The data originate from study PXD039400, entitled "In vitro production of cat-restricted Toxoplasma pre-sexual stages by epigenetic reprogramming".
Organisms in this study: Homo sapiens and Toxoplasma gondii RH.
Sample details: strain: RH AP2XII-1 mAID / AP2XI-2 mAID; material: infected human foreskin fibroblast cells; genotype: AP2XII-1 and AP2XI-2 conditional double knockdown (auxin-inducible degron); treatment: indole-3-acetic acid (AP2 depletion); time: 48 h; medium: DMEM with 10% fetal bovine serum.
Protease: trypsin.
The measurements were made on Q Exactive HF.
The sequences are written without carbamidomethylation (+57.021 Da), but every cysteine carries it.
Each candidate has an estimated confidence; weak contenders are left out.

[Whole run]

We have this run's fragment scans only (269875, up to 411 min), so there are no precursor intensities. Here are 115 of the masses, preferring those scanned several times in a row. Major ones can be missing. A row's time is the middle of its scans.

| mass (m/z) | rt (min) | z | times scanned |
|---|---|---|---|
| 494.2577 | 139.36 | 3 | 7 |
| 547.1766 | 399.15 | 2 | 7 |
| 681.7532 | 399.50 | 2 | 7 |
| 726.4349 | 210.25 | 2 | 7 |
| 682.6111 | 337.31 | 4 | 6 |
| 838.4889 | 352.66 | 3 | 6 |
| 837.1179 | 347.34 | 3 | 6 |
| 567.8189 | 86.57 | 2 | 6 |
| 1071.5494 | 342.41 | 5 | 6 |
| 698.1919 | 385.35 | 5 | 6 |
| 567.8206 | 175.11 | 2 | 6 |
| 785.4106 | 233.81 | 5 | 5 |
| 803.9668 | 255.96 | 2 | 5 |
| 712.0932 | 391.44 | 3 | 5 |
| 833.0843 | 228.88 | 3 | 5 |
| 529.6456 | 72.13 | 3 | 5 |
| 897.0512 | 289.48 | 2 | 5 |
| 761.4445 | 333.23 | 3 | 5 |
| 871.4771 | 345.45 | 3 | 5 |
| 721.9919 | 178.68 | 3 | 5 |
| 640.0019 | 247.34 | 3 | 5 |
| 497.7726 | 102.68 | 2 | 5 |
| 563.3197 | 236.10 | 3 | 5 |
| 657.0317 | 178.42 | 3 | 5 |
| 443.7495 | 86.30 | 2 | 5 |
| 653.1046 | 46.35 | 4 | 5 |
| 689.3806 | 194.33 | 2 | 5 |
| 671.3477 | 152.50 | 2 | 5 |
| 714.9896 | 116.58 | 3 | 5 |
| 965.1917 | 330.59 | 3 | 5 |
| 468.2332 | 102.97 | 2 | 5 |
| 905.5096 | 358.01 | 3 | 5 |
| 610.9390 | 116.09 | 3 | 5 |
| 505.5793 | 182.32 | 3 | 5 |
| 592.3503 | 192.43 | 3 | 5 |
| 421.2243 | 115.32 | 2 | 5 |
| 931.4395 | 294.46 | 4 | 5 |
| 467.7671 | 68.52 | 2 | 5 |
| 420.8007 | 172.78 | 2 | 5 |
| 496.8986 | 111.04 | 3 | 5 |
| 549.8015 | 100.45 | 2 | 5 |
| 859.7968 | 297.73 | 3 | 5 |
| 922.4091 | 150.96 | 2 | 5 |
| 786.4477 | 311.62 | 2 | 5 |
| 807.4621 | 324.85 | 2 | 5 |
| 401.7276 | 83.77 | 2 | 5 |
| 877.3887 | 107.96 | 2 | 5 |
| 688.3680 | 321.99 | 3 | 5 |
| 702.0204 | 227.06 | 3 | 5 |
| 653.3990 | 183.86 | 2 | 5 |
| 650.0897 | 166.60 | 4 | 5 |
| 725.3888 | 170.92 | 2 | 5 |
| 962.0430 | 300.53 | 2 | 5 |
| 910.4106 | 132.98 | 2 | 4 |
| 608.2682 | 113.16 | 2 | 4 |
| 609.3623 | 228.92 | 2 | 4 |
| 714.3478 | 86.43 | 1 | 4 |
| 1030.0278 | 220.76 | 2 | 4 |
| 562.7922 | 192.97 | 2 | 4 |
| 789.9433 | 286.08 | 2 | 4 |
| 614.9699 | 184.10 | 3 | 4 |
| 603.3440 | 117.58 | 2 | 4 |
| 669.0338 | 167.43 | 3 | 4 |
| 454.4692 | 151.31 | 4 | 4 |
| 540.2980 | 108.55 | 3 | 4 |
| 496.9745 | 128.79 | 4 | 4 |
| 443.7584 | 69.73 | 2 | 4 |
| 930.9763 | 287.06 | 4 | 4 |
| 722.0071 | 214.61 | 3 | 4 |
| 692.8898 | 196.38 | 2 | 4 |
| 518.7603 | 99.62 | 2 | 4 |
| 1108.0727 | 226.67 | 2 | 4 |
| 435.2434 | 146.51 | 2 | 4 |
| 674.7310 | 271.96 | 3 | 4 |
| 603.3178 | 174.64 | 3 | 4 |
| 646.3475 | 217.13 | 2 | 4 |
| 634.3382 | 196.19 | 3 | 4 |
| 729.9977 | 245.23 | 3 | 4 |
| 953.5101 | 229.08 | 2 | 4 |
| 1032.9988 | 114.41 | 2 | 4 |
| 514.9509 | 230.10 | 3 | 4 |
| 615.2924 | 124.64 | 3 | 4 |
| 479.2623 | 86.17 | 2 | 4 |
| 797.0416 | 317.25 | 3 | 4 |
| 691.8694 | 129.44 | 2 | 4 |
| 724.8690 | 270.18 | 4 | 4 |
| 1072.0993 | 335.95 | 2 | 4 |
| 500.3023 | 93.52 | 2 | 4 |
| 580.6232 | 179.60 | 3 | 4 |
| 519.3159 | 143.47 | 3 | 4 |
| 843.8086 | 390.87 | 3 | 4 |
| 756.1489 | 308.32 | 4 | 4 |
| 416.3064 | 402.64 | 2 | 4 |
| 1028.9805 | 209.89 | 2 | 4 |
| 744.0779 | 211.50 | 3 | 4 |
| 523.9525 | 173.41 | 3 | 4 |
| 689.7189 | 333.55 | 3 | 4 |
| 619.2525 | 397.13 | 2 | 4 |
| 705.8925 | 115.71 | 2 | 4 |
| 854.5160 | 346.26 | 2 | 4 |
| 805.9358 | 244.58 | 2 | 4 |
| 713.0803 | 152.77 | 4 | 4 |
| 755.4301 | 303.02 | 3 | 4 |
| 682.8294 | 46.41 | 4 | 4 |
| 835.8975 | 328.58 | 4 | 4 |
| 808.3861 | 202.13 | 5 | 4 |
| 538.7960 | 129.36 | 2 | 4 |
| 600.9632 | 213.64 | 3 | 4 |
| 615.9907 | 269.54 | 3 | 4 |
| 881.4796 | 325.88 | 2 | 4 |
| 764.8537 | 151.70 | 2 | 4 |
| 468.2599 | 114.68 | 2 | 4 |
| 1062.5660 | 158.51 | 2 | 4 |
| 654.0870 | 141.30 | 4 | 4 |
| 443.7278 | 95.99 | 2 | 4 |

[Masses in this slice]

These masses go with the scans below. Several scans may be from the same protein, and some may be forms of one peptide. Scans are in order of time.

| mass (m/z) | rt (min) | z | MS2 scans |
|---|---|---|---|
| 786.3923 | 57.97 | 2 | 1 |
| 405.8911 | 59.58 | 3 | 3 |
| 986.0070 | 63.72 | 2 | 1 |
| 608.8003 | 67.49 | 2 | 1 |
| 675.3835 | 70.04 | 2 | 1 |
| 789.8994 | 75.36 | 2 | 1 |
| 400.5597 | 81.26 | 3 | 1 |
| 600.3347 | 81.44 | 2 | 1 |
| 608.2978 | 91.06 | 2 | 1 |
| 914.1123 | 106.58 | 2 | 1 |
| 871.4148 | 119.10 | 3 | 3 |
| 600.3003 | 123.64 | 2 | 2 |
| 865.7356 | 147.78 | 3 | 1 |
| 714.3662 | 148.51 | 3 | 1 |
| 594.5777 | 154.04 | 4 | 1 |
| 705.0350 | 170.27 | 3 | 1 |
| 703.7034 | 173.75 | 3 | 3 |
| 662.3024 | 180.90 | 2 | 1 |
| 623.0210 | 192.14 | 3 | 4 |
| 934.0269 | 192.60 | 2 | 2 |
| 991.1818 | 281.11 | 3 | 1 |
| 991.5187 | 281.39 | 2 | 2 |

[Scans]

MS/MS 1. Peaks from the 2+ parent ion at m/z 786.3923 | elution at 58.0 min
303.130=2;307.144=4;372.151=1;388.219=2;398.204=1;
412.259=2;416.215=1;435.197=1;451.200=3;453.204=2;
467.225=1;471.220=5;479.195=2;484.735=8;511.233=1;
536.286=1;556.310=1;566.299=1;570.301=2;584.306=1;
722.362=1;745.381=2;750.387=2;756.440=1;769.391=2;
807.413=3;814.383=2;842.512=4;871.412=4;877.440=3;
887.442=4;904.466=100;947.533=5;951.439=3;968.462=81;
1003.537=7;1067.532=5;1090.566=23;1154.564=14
Top candidate: no reliable match
A peptide near this m/z would explain some peaks: STGGISVPGPM(ox)GPSGPR, charge 2, m/z 785.39; its peaks: 303.130 = b4, 416.215 = b5, 570.301 = y6, 814.383 = y8, 871.412 = y9, 968.462 = y10, 1067.532 = y11, 1154.564 = y12

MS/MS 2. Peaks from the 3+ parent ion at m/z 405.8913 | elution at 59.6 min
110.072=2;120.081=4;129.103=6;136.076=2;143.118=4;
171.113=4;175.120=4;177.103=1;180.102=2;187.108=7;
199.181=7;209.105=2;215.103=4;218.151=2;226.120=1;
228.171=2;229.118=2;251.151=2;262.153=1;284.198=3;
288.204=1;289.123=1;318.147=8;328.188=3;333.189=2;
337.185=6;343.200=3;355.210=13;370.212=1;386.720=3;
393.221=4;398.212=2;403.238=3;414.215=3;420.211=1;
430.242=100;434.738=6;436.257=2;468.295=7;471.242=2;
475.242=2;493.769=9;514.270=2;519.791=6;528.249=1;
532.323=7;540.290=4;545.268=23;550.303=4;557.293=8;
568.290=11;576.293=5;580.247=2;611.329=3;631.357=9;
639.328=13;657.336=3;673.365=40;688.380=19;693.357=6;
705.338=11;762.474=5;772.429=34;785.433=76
Top candidate: IGIM(ox)PGYIHAK
How sure: 0.99
Source protein: Succinate--CoA ligase [ADP-forming] subunit alpha, mitochondrial (BN1205_084010, B9PTH6, Toxoplasma gondii)
Peak assignments: 218.151 = y2, 355.210 = y3, 468.295 = y4, 631.357 = y5, 688.380 = y6, 785.433 = y7, 393.221 = y7(2+), 171.113 = b2, 284.198 = b3, 129.103 = y1-H2O, 143.118 = a2, 318.147 = internal GIM(ox), 414.215 = internal YIH, 568.290 = internal PGYIH, 639.328 = internal PGYIHA, 110.072 = immonium H, 136.076 = immonium Y

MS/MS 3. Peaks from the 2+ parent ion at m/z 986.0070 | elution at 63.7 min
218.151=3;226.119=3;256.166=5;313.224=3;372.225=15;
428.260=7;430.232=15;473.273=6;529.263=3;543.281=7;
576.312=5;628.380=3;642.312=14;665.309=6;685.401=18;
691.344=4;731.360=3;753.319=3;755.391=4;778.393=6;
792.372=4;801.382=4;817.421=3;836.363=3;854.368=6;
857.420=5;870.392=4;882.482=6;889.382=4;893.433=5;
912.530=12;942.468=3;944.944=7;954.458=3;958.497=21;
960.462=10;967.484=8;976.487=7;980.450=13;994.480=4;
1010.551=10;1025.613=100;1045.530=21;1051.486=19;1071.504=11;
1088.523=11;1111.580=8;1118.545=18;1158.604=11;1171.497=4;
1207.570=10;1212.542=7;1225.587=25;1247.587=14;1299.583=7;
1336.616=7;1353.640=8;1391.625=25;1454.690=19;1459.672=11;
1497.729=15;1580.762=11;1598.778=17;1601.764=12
Top candidate: LAALFTQHQTQEETPQK picked at isotope +1
How sure: 0.99
Source protein: Signal peptidase complex subunit 1 (BN1205_059130, B9Q321, Toxoplasma gondii)
Peak assignments: 372.225 = y3, 473.273 = y4, 731.360 = y6, 960.462 = y8, 1088.523 = y9, 1225.587 = y10, 1353.640 = y11, 1454.690 = y12, 1601.764 = y13, 801.382 = y13(2+), 893.433 = y15(2+), 256.166 = b3, 882.482 = b8, 1010.551 = b9, 1111.580 = b10, 1497.729 = b13, 1598.778 = b14, 942.468 = y8-H2O, 1071.504 = y9-NH3, 1207.570 = y10-H2O, 1336.616 = y11-NH3, 792.372 = y13-H2O(2+), 1580.762 = b14-H2O, 976.487 = precursor-H2O(2+)

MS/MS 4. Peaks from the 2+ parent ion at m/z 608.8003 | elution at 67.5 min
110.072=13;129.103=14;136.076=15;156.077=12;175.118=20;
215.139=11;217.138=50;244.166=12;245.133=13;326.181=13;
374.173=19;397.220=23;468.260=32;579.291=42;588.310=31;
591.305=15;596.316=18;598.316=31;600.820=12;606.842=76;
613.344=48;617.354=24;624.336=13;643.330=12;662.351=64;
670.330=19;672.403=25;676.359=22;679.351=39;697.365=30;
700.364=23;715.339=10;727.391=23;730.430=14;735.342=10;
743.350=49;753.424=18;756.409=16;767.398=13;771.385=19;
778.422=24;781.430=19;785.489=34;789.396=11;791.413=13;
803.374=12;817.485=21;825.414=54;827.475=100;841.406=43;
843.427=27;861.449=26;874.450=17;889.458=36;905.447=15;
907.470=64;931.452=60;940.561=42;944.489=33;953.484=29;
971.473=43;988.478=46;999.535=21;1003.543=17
Top candidate: MLEVM(ox)QAAGLH picked at isotope +1
How sure: 0.99
Source protein: Succinate--CoA ligase [ADP-forming] subunit alpha, mitochondrial (BN1205_084010, B9PTH6, Toxoplasma gondii)
Peak assignments: 156.077 = y1, 326.181 = y3, 397.220 = y4, 468.260 = y5, 596.316 = y6, 743.350 = y7, 971.473 = y9, 245.133 = b2, 374.173 = b3, 579.291 = y6-NH3, 679.351 = y7-CH4SO, 778.422 = y8-CH4SO, 907.470 = y9-CH4SO, 217.138 = a2, 110.072 = immonium H

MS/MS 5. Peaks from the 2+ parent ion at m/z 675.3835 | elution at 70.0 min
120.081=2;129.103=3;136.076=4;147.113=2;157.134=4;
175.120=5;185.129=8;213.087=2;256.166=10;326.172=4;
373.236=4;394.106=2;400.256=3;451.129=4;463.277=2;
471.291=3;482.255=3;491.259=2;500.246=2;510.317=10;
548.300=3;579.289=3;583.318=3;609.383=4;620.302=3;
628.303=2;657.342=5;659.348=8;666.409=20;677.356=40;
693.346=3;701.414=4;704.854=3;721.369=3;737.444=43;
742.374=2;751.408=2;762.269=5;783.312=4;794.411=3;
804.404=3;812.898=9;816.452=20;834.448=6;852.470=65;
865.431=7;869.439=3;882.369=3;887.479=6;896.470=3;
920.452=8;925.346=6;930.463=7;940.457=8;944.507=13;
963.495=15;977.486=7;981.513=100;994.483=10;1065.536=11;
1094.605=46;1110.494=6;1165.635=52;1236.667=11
Top candidate: IAALEDAGVHVVR
How sure: 0.99
Source protein: Succinate--CoA ligase [ADP-forming] subunit alpha, mitochondrial (BN1205_084010, B9PTH6, Toxoplasma gondii)
Peak assignments: 175.120 = y1, 510.317 = y4, 609.383 = y5, 666.409 = y6, 737.444 = y7, 852.470 = y8, 981.513 = y9, 491.259 = y9(2+), 1094.605 = y10, 1165.635 = y11, 583.318 = y11(2+), 1236.667 = y12, 185.129 = b2, 256.166 = b3, 834.448 = y8-H2O, 963.495 = y9-H2O, 482.255 = y9-H2O(2+), 157.134 = a2

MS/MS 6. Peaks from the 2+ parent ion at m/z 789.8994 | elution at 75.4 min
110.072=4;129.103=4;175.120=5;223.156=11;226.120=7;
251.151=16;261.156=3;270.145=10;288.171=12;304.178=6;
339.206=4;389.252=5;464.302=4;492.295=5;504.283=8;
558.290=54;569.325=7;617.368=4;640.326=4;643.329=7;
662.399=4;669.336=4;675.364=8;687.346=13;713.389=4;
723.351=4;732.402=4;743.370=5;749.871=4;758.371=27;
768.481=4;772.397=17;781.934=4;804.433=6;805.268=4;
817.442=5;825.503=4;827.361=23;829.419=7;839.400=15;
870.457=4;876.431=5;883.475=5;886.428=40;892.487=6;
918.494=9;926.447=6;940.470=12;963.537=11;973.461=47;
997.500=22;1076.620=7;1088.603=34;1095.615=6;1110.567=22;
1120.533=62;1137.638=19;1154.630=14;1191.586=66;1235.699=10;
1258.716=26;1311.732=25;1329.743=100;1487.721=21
Top candidate: SSLVAFSGAAEPAGGEK picked at isotope +1
How sure: 0.90
Source protein: Uncharacterized protein (BN1205_019907, A0A0F7UYU1, Toxoplasma gondii)
Peak assignments: 558.290 = y6, 758.371 = y8, 829.419 = y9, 886.428 = y10, 973.461 = y11, 1120.533 = y12, 129.103 = y1-H2O, 270.145 = b3-H2O, 226.120 = internal PAG

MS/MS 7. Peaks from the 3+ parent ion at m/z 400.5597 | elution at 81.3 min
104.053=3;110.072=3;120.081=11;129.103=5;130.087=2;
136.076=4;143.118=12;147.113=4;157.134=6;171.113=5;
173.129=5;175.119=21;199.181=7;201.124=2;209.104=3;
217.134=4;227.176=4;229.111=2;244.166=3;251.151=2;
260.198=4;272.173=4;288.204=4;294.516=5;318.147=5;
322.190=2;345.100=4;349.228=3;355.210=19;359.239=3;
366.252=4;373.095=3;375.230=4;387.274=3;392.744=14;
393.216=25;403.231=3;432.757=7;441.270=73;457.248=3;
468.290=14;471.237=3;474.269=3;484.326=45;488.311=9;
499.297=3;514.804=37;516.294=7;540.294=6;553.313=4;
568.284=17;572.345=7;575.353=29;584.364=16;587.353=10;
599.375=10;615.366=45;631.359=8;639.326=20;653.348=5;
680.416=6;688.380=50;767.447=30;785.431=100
Against scan 2, this peptide measures about 15.99 Da lighter. Recurring here: scan 2's b2, y3, y4, y5, y6, y7 and y7(2+).
Top candidate: IGIMPGYIHAK
How sure: 0.99
Source protein: Succinate--CoA ligase [ADP-forming] subunit alpha, mitochondrial (BN1205_084010, B9PTH6, Toxoplasma gondii)
Peak assignments: 147.113 = y1, 355.210 = y3, 468.290 = y4, 631.359 = y5, 688.380 = y6, 785.431 = y7, 393.216 = y7(2+), 171.113 = b2, 129.103 = y1-H2O, 130.087 = y1-NH3, 201.124 = y2-NH3, 143.118 = a2, 318.147 = internal PGY, 322.190 = internal IHA, 471.237 = internal GYIH, 639.326 = internal PGYIHA, 104.053 = immonium M, 110.072 = immonium H, 136.076 = immonium Y

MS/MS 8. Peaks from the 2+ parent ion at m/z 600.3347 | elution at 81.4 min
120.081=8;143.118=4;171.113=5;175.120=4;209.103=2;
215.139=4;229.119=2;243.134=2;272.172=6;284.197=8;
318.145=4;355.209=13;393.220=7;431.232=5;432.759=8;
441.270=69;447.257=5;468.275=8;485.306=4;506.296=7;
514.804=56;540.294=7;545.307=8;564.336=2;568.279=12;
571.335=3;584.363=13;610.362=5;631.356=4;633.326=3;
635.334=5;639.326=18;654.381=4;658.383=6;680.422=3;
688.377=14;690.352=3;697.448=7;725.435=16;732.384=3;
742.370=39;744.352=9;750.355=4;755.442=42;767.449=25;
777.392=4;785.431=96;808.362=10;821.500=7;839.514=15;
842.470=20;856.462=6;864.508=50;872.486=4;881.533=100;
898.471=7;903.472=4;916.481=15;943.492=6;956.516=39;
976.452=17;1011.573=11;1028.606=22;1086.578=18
The same neutral mass as scan 7, in a different charge state and at about the same time. The peaks in common include that scan's b2, y3, y5, y6, y7 and y7(2+).
Top candidate: IGIMPGYIHAK
How sure: 0.99
Source protein: Succinate--CoA ligase [ADP-forming] subunit alpha, mitochondrial (BN1205_084010, B9PTH6, Toxoplasma gondii)
Peak assignments: 355.209 = y3, 631.356 = y5, 688.377 = y6, 785.431 = y7, 393.220 = y7(2+), 916.481 = y8, 1086.578 = y10, 171.113 = b2, 284.197 = b3, 143.118 = a2

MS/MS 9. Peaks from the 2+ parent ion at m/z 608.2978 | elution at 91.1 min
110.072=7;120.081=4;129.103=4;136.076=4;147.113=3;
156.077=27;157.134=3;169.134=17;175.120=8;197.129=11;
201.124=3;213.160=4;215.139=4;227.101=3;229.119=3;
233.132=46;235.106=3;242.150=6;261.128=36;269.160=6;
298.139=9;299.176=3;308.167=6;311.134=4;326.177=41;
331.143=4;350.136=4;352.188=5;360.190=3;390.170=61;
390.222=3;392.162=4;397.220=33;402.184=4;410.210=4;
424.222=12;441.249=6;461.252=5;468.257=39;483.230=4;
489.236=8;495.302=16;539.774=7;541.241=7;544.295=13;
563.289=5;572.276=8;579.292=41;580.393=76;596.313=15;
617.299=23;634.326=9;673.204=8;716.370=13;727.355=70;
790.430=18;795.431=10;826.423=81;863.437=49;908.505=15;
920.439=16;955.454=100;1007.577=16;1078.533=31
Top candidate: M(ox)LEVMQAAGLH
How sure: 0.99
Source protein: Succinate--CoA ligase [ADP-forming] subunit alpha, mitochondrial (BN1205_084010, B9PTH6, Toxoplasma gondii)
Peak assignments: 156.077 = y1, 269.160 = y2, 326.177 = y3, 397.220 = y4, 468.257 = y5, 596.313 = y6, 727.355 = y7, 826.423 = y8, 955.454 = y9, 261.128 = b2, 390.170 = b3, 489.236 = b4, 579.292 = y6-NH3, 197.129 = b2-CH4SO, 233.132 = a2, 201.124 = internal EV-CO, 229.119 = internal EV, 242.150 = internal AGL, 331.143 = internal MQA, 110.072 = immonium H

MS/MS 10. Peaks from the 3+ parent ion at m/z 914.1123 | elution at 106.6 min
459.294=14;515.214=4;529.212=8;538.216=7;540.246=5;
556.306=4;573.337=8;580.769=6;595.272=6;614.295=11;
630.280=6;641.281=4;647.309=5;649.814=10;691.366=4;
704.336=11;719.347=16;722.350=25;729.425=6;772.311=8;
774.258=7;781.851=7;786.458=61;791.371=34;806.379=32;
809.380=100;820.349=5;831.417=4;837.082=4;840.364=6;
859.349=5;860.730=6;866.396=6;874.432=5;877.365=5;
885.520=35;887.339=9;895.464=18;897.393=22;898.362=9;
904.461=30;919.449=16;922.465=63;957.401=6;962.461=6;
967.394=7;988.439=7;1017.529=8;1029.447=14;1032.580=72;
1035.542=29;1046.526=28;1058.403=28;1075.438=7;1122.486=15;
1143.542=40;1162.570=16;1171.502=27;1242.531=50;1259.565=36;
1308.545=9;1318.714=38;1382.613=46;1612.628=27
Top candidate: QGSFHTEQCLAYGTQFVGGVNPSKK
How sure: 0.90
Source protein: Succinate--CoA ligase [ADP-forming] subunit alpha, mitochondrial (BN1205_084010, B9PTH6, Toxoplasma gondii)
Peak assignments: 459.294 = y4, 573.337 = y5, 729.425 = y7, 786.458 = y8, 885.520 = y9, 1032.580 = y10, 1318.714 = y13, 1075.438 = b9, 538.216 = b9(2+), 1259.565 = b11, 630.280 = b11(2+), 556.306 = y5-NH3, 904.461 = y17-H2O(2+), 897.393 = b8-H2O, 898.362 = b8-NH3, 1058.403 = b9-NH3, 529.212 = b9-H2O(2+), 1171.502 = b10-NH3, 1242.531 = b11-NH3, 781.851 = b14-H2O(2+)

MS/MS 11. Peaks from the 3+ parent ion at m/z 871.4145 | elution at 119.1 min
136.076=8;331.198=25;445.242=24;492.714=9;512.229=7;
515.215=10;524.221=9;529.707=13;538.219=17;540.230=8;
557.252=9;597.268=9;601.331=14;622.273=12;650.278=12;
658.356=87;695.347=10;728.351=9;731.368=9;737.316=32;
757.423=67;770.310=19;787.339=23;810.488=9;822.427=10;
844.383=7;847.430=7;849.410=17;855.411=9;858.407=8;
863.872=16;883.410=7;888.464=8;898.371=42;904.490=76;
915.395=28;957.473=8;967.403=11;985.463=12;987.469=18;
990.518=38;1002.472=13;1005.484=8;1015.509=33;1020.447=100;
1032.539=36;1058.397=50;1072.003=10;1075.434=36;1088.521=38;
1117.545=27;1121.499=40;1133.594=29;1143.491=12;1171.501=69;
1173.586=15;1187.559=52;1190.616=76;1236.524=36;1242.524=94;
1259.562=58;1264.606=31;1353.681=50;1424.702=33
Compared with scan 10, the neutral mass is about 128.09 Da lighter. Shared peaks include that scan's b9, b9(2+) and b11. Shifted by that mass: that scan's y4 to 331.198 (y3 here), y5 to 445.242 (y4 here), y7 to 601.331 (y6 here), y8 to 658.356 (y7 here), y9 to 757.423 (y8 here).
Top candidate: QGSFHTEQCLAYGTQFVGGVNPSK
How sure: 0.99
Source protein: Succinate--CoA ligase [ADP-forming] subunit alpha, mitochondrial (BN1205_084010, B9PTH6, Toxoplasma gondii)
Peak assignments: 331.198 = y3, 445.242 = y4, 601.331 = y6, 658.356 = y7, 757.423 = y8, 904.490 = y9, 1032.539 = y10, 1133.594 = y11, 1190.616 = y12, 1353.681 = y13, 1424.702 = y14, 849.410 = y16(2+), 557.252 = b5, 787.339 = b7, 915.395 = b8, 1075.434 = b9, 538.219 = b9(2+), 1259.562 = b11, 1015.509 = y10-NH3, 1173.586 = y12-NH3, 1088.521 = y20-NH3(2+), 540.230 = b5-NH3, 770.310 = b7-NH3, 898.371 = b8-NH3, 1058.397 = b9-NH3, 529.707 = b9-NH3(2+), 1171.501 = b10-NH3, 1242.524 = b11-NH3, 136.076 = immonium Y

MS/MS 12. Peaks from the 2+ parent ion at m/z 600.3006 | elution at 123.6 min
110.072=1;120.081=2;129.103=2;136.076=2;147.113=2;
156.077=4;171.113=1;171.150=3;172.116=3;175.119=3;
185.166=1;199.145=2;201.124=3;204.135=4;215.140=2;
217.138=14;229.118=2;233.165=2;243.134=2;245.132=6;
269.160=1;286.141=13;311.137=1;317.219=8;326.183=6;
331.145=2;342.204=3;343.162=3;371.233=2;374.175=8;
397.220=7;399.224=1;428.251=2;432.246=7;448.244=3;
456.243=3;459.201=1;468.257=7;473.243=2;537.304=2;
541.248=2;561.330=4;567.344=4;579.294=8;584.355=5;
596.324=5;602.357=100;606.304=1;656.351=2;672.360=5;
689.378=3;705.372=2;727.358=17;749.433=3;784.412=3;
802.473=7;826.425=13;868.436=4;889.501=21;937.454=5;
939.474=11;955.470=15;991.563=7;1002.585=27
Compared with scan 9, this peptide measures about 15.99 Da lighter. The peaks in common include that scan's y1, y2, y3, y4, y5, y7, y8 and y9. Moved by the same mass: scan 9's b2 to 245.132, b3 to 374.175, b4 to 473.243.
Top candidate: MLEVMQAAGLH
How sure: 0.99
Source protein: Succinate--CoA ligase [ADP-forming] subunit alpha, mitochondrial (BN1205_084010, B9PTH6, Toxoplasma gondii)
Peak assignments: 156.077 = y1, 269.160 = y2, 326.183 = y3, 397.220 = y4, 468.257 = y5, 727.358 = y7, 826.425 = y8, 955.470 = y9, 245.132 = b2, 374.175 = b3, 473.243 = b4, 579.294 = y6-NH3, 937.454 = y9-H2O, 217.138 = a2, 331.145 = internal MQA, 342.204 = internal LEV, 110.072 = immonium H
Likely co-fragmented peptide: VVISLQLTAEK, charge 2, m/z 600.87; its peaks: 147.113 = y1, 199.145 = b2, 448.244 = y4, 802.473 = y7, 889.501 = y8, 1002.585 = y9

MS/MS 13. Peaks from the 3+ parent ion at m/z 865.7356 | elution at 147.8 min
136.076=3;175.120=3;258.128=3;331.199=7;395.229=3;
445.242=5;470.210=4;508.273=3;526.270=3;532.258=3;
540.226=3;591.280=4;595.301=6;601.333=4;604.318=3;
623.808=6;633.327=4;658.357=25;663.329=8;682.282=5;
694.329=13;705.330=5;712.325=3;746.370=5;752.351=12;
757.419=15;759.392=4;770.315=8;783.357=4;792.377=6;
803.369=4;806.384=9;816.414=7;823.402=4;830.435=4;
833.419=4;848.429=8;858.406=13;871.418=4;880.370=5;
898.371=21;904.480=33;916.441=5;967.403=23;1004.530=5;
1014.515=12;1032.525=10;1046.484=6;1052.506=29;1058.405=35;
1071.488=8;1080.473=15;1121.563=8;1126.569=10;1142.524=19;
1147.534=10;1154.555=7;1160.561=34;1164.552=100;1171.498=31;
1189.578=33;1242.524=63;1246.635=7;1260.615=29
Against scan 11, this peptide measures about 17.04 Da lighter. The peaks in common include that scan's y3, y4, y6, y7, y8 and y9. Shifted by that mass: scan 11's b5 to 540.226, b7 to 770.315, b8 to 898.371, b9 to 1058.405, b11 to 1242.524.
Top candidate: (pyro)-QGSFHTEQCLAYGTQFVGGVNPSK
How sure: 0.99
Source protein: Succinate--CoA ligase [ADP-forming] subunit alpha, mitochondrial (BN1205_084010, B9PTH6, Toxoplasma gondii)
Peak assignments: 331.199 = y3, 445.242 = y4, 601.333 = y6, 658.357 = y7, 757.419 = y8, 904.480 = y9, 540.226 = b5, 770.315 = b7, 898.371 = b8, 1058.405 = b9, 1171.498 = b10, 1242.524 = b11, 508.273 = y10-NH3(2+), 880.370 = b8-H2O, 136.076 = immonium Y

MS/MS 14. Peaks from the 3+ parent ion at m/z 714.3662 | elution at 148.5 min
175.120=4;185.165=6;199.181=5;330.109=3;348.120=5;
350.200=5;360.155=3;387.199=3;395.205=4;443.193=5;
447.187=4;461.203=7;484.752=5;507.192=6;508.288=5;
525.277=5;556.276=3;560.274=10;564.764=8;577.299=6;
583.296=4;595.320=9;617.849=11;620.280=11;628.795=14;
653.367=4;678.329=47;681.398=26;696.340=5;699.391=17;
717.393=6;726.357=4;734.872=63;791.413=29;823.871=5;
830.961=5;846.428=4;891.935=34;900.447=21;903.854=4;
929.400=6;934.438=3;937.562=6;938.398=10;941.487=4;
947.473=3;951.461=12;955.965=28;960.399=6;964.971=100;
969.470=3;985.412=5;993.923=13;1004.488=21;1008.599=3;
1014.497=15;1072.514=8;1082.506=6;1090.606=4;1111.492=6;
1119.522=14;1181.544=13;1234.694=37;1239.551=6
Top candidate: LVEW(diox)IIVQCGPDVGRPDR
How sure: 0.90
Source protein: Transgelin (TAGLN, Q01995, Homo sapiens)
Peak assignments: 175.120 = y1, 387.199 = y3, 699.391 = y6, 350.200 = y6(2+), 484.752 = y9(2+), 564.764 = y10(2+), 628.795 = y11(2+), 678.329 = y12(2+), 734.872 = y13(2+), 791.413 = y14(2+), 900.447 = y15(2+), 964.971 = y16(2+), 1014.497 = y17(2+), 560.274 = b4, 583.296 = y5-NH3, 951.461 = y9-NH3, 1111.492 = y10-NH3, 1239.551 = y11-NH3, 620.280 = y11-NH3(2+), 726.357 = y13-NH3(2+), 891.935 = y15-NH3(2+), 955.965 = y16-H2O(2+), 185.165 = a2, 330.109 = internal EW(diox)-H2O, 348.120 = internal EW(diox), 443.193 = internal EW(diox)I-H2O, 447.187 = internal VEW(diox), 461.203 = internal EW(diox)I, 525.277 = internal PDVGR

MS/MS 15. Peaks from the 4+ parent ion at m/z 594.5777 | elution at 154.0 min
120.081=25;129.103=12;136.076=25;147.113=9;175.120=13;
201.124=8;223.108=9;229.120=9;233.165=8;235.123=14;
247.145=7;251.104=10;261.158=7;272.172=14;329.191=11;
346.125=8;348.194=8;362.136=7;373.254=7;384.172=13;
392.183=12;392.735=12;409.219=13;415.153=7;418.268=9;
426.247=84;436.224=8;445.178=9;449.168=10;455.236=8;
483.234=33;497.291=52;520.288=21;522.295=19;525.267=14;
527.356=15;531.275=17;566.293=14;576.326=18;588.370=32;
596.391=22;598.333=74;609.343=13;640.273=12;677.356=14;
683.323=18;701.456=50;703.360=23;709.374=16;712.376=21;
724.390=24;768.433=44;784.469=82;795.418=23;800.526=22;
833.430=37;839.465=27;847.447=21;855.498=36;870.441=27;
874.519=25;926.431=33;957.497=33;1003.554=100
Top candidate: EHNKEQKPVVSFIAGLTAPPGR
How sure: 0.90
Source protein: Succinate--CoA ligase [ADP-forming] subunit alpha, mitochondrial (BN1205_084010, B9PTH6, Toxoplasma gondii)
Peak assignments: 175.120 = y1, 329.191 = y3, 426.247 = y4, 497.291 = y5, 598.333 = y6, 768.433 = y8, 839.465 = y9, 712.376 = b12(2+), 409.219 = y4-NH3, 703.360 = b12-H2O(2+), 795.418 = b14-H2O(2+), 348.194 = internal SFI, 120.081 = immonium F

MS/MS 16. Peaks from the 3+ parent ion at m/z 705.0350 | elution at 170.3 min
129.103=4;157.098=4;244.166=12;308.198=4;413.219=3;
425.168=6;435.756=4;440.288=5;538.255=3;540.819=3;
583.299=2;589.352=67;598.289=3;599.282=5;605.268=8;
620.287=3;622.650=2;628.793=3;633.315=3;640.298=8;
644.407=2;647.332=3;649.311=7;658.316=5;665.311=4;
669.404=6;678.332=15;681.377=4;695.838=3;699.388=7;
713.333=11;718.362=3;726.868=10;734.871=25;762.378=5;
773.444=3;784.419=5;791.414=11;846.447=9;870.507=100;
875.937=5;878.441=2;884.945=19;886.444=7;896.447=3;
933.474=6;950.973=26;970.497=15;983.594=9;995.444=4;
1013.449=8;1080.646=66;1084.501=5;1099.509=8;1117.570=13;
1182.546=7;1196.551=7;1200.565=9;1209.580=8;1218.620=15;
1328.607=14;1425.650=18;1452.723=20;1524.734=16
Top candidate: LVEW(kyn)IIVQCGPDVGRPDR
How sure: 0.40
Source protein: Transgelin (TAGLN, Q01995, Homo sapiens), if the peptide is right
Peak assignments: 699.388 = y6, 628.793 = y11(2+), 678.332 = y12(2+), 734.871 = y13(2+), 791.414 = y14(2+), 886.444 = y15(2+), 950.973 = y16(2+), 583.299 = y5-NH3, 681.377 = y6-H2O, 620.287 = y11-NH3(2+)

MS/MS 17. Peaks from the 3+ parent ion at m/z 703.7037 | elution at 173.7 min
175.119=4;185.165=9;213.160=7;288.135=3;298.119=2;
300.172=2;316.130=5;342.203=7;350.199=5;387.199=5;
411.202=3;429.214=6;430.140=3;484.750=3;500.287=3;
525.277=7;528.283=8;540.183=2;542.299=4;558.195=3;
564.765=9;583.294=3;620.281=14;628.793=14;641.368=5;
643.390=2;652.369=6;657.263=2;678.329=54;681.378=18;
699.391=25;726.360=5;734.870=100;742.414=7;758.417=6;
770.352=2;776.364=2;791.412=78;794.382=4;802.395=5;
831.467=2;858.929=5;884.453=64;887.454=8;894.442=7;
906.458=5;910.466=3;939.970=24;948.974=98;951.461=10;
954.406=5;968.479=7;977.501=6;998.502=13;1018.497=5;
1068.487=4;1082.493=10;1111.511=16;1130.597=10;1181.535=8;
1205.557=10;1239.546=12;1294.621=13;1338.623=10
Against scan 14, the neutral mass is about 31.99 Da lighter. Shared peaks include that scan's y6, y6(2+), y9(2+), y10(2+), y11(2+), y12(2+), y13(2+) and y14(2+). Moved by the same mass, divided by the ion's charge: that scan's b4 to 528.283, y15(2+) to 884.453, y16(2+) to 948.974, y17(2+) to 998.502.
Top candidate: LVEWIIVQCGPDVGRPDR
How sure: 0.99
Source protein: Transgelin (TAGLN, Q01995, Homo sapiens)
Peak assignments: 175.119 = y1, 387.199 = y3, 699.391 = y6, 350.199 = y6(2+), 484.750 = y9(2+), 564.765 = y10(2+), 628.793 = y11(2+), 678.329 = y12(2+), 734.870 = y13(2+), 791.412 = y14(2+), 884.453 = y15(2+), 948.974 = y16(2+), 998.502 = y17(2+), 213.160 = b2, 342.203 = b3, 528.283 = b4, 641.368 = b5, 583.294 = y5-NH3, 681.378 = y6-H2O, 894.442 = y8-NH3, 951.461 = y9-NH3, 1239.546 = y11-NH3, 620.281 = y11-NH3(2+), 1338.623 = y12-NH3, 726.360 = y13-NH3(2+), 939.970 = y16-H2O(2+), 185.165 = a2, 500.287 = a4, 288.135 = internal EW-CO, 298.119 = internal EW-H2O, 300.172 = internal WI, 316.130 = internal EW, 411.202 = internal EWI-H2O, 429.214 = internal EWI, 430.140 = internal CGPD, 525.277 = internal PDVGR, 542.299 = internal EWII

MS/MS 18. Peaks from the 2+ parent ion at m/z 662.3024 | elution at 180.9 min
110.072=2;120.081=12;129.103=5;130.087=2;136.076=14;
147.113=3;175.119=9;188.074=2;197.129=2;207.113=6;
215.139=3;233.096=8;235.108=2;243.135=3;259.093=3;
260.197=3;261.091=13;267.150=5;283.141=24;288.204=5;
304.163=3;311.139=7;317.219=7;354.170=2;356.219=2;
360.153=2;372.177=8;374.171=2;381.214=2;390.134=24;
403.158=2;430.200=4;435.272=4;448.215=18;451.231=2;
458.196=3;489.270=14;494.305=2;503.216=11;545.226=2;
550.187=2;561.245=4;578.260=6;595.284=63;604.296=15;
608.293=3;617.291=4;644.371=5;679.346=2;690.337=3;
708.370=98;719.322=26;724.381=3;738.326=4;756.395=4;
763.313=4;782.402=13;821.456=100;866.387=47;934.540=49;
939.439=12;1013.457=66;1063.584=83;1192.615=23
Top candidate: no peptide assigned
A peptide near this m/z would explain some peaks: MEELLIFGSER, charge 2, m/z 662.34; its peaks: 175.119 = y1, 261.091 = b2, 304.163 = y2, 390.134 = b3, 448.215 = y4, 503.216 = b4, 595.284 = y5, 708.370 = y6, 821.456 = y7, 934.540 = y8, 1063.584 = y9, 1192.615 = y10

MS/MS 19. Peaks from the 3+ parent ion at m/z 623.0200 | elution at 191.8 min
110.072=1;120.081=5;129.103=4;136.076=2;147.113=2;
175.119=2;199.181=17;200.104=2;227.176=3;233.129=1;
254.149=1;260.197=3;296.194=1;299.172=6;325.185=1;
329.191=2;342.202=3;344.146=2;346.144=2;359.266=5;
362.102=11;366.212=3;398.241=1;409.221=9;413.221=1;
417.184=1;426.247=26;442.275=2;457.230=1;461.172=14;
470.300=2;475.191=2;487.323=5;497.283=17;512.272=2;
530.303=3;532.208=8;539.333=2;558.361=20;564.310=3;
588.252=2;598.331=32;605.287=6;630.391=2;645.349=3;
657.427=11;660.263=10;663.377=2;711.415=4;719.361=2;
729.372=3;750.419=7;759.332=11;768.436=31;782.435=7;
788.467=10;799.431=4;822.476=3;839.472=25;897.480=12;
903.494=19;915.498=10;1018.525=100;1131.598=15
Compared with scan 15, this peptide measures about 508.24 Da lighter. Shared peaks include scan 15's y1, y3, y4, y5, y6 and y9.
Top candidate: EQKPVVSFIAGLTAPPGR
How sure: 0.99
Source protein: Succinate--CoA ligase [ADP-forming] subunit alpha, mitochondrial (BN1205_084010, B9PTH6, Toxoplasma gondii)
Peak assignments: 175.119 = y1, 329.191 = y3, 426.247 = y4, 497.283 = y5, 598.331 = y6, 711.415 = y7, 839.472 = y9, 768.436 = b7, 915.498 = b8, 409.221 = y4-NH3, 233.129 = b4-H2O(2+), 564.310 = b5-H2O, 663.377 = b6-H2O, 750.419 = b7-H2O, 897.480 = b8-H2O, 120.081 = immonium F
Likely co-fragmented peptide: LIDDMVAQVLK, charge 2, m/z 622.85; its peaks: 147.113 = y1, 227.176 = b2, 260.197 = y2, 342.202 = b3, 359.266 = y3, 457.230 = b4, 487.323 = y4, 558.361 = y5, 657.427 = y6, 788.467 = y7, 903.494 = y8, 1018.525 = y9

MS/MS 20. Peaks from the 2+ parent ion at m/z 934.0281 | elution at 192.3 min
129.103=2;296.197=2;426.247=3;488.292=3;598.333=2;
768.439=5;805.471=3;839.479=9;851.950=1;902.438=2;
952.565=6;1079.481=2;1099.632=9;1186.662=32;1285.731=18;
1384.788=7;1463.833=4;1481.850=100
The same neutral mass as scan 19, in a different charge state. Recurring here: that scan's b7, y4, y6 and y9.
Top candidate: EQKPVVSFIAGLTAPPGR
How sure: 0.99
Source protein: Succinate--CoA ligase [ADP-forming] subunit alpha, mitochondrial (BN1205_084010, B9PTH6, Toxoplasma gondii)
Peak assignments: 426.247 = y4, 598.333 = y6, 839.479 = y9, 952.565 = y10, 1186.662 = y12, 1285.731 = y13, 1384.788 = y14, 1481.850 = y15, 805.471 = y16(2+), 768.439 = b7, 1099.632 = b10, 1463.833 = y15-H2O, 296.197 = internal PVV

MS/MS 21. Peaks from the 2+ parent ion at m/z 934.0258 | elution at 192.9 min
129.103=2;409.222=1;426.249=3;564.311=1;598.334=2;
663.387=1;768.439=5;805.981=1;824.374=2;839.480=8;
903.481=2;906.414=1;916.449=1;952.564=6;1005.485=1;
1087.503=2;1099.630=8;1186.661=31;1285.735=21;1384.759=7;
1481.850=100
Same neutral mass as scan 19, in a different charge state. The peaks in common include scan 19's b7, y4, y6 and y9.
Top candidate: EQKPVVSFIAGLTAPPGR
How sure: 0.99
Source protein: Succinate--CoA ligase [ADP-forming] subunit alpha, mitochondrial (BN1205_084010, B9PTH6, Toxoplasma gondii)
Peak assignments: 426.249 = y4, 598.334 = y6, 839.480 = y9, 952.564 = y10, 1186.661 = y12, 1285.735 = y13, 1481.850 = y15, 768.439 = b7, 1099.630 = b10, 409.222 = y4-NH3, 564.311 = b5-H2O, 663.387 = b6-H2O

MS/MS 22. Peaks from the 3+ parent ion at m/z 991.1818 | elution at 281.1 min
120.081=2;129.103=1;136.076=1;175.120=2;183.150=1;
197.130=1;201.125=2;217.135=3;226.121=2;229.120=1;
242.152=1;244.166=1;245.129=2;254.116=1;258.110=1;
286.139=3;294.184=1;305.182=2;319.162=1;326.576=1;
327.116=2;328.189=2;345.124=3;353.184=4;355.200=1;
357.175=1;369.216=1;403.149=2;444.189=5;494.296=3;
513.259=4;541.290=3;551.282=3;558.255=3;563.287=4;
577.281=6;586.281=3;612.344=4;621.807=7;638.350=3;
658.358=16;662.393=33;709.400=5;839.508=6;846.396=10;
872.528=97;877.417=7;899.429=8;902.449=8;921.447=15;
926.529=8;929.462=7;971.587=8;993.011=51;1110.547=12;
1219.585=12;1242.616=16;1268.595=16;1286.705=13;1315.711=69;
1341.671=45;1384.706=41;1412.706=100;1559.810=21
Top candidate: IDDTASDRPTVAVAPFPSCVPLPASLFK
How sure: 0.90
Source protein: Uncharacterized protein (BN1205_019907, A0A0F7UYU1, Toxoplasma gondii)
Peak assignments: 294.184 = y2, 494.296 = y4, 662.393 = y6, 872.528 = y8, 971.587 = y9, 1315.711 = y12, 658.358 = y12(2+), 1559.810 = y14, 229.120 = b2, 586.281 = b11(2+), 1242.616 = b12, 621.807 = b12(2+), 1341.671 = b13, 1412.706 = b14, 129.103 = y1-H2O, 577.281 = b11-H2O(2+), 201.125 = a2, 1384.706 = a14, 197.130 = internal VP, 217.135 = internal PF-CO, 242.152 = internal AVA, 245.129 = internal PF, 327.116 = internal PSC-H2O, 345.124 = internal PSC, 369.216 = internal PTVA, 403.149 = internal DDTA, 120.081 = immonium F
Likely co-fragmented peptide: DVAALAAFLASDQAGYITGK, charge 2, m/z 991.52; its peaks: 286.139 = b3, 305.182 = y3, 357.175 = b4, 638.350 = y6, 1110.547 = y11

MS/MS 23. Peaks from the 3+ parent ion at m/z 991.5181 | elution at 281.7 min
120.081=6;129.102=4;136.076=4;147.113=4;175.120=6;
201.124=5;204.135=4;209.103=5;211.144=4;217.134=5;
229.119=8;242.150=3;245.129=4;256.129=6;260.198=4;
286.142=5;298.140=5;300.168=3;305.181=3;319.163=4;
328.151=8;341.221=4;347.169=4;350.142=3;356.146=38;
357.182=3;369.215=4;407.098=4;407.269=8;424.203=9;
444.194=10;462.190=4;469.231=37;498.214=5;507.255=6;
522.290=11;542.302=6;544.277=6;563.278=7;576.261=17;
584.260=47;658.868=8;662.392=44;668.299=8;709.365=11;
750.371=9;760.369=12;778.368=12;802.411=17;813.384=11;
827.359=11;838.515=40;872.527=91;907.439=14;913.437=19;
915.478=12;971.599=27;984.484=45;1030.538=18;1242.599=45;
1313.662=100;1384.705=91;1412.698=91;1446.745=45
Top candidate: IDDTASDRPTVAVAPFPSCVPLPASLFK picked at isotope +1
How sure: 0.80
Source protein: Uncharacterized protein (BN1205_019907, A0A0F7UYU1, Toxoplasma gondii), if the peptide is right
Peak assignments: 147.113 = y1, 407.269 = y3, 204.135 = y3(2+), 662.392 = y6, 872.527 = y8, 971.599 = y9, 229.119 = b2, 1242.599 = b12, 1412.698 = b14, 129.102 = y1-H2O, 498.214 = b5-H2O, 201.124 = a2, 1384.705 = a14, 242.150 = internal AVA, 256.129 = internal PAS, 341.221 = internal VAVA, 369.215 = internal PTVA, 444.194 = internal PSCV, 120.081 = immonium F

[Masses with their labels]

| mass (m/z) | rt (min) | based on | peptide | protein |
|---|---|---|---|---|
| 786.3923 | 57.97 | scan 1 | no label | - |
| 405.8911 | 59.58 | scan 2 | IGIM(ox)PGYIHAK | Succinate--CoA ligase [ADP-forming] subunit alpha, mitochondrial (B9PTH6) |
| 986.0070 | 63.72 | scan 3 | LAALFTQHQTQEETPQK picked at isotope +1 | Signal peptidase complex subunit 1 (B9Q321) |
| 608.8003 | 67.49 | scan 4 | MLEVM(ox)QAAGLH picked at isotope +1 | Succinate--CoA ligase [ADP-forming] subunit alpha, mitochondrial (B9PTH6) |
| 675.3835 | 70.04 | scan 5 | IAALEDAGVHVVR | Succinate--CoA ligase [ADP-forming] subunit alpha, mitochondrial (B9PTH6) |
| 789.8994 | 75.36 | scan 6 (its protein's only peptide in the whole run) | SSLVAFSGAAEPAGGEK picked at isotope +1 | Uncharacterized protein (A0A0F7UYU1) (rests on one peptide) |
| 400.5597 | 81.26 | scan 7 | IGIMPGYIHAK | Succinate--CoA ligase [ADP-forming] subunit alpha, mitochondrial (B9PTH6) |
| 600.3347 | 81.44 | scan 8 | IGIMPGYIHAK | Succinate--CoA ligase [ADP-forming] subunit alpha, mitochondrial (B9PTH6) |
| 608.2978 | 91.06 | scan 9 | M(ox)LEVMQAAGLH | Succinate--CoA ligase [ADP-forming] subunit alpha, mitochondrial (B9PTH6) |
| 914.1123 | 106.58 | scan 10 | QGSFHTEQCLAYGTQFVGGVNPSKK | Succinate--CoA ligase [ADP-forming] subunit alpha, mitochondrial (B9PTH6) |
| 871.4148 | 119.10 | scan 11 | QGSFHTEQCLAYGTQFVGGVNPSK | Succinate--CoA ligase [ADP-forming] subunit alpha, mitochondrial (B9PTH6) |
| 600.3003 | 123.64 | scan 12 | MLEVMQAAGLH | Succinate--CoA ligase [ADP-forming] subunit alpha, mitochondrial (B9PTH6) |
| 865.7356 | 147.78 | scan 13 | (pyro)-QGSFHTEQCLAYGTQFVGGVNPSK | Succinate--CoA ligase [ADP-forming] subunit alpha, mitochondrial (B9PTH6) |
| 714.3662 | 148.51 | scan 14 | LVEW(diox)IIVQCGPDVGRPDR | TAGLN |
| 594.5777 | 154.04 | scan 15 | EHNKEQKPVVSFIAGLTAPPGR | Succinate--CoA ligase [ADP-forming] subunit alpha, mitochondrial (B9PTH6) |
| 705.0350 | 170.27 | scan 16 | LVEW(kyn)IIVQCGPDVGRPDR (only a guess) | TAGLN, if the peptide is right |
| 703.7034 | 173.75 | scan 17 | LVEWIIVQCGPDVGRPDR | TAGLN |
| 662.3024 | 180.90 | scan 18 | no label | - |
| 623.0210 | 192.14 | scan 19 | EQKPVVSFIAGLTAPPGR | Succinate--CoA ligase [ADP-forming] subunit alpha, mitochondrial (B9PTH6) |
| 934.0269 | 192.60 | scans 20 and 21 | EQKPVVSFIAGLTAPPGR | Succinate--CoA ligase [ADP-forming] subunit alpha, mitochondrial (B9PTH6) |
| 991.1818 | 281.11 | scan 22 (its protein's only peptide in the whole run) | IDDTASDRPTVAVAPFPSCVPLPASLFK | Uncharacterized protein (A0A0F7UYU1) (rests on one peptide) |
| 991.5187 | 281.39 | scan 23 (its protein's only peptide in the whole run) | IDDTASDRPTVAVAPFPSCVPLPASLFK picked at isotope +1 (uncertain) | Uncharacterized protein (A0A0F7UYU1), if the peptide is right (rests on one peptide) |

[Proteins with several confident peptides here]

- Scans 2, 4, 5, 7, 8, 9, 10, 11, 12, 13, 15, 19, 20 and 21: 7 peptides of Succinate--CoA ligase [ADP-forming] subunit alpha, mitochondrial (BN1205_084010, B9PTH6, Toxoplasma gondii). These scans cover residues 50-74, 172-182, 261-282, 302-314 and 323-333 of its 333 residues.
- Scans 6 and 22: 2 peptides of Uncharacterized protein (BN1205_019907, A0A0F7UYU1, Toxoplasma gondii). These scans cover residues 27-43 and 138-165 of its 458 residues. Scan 23 may belong here too.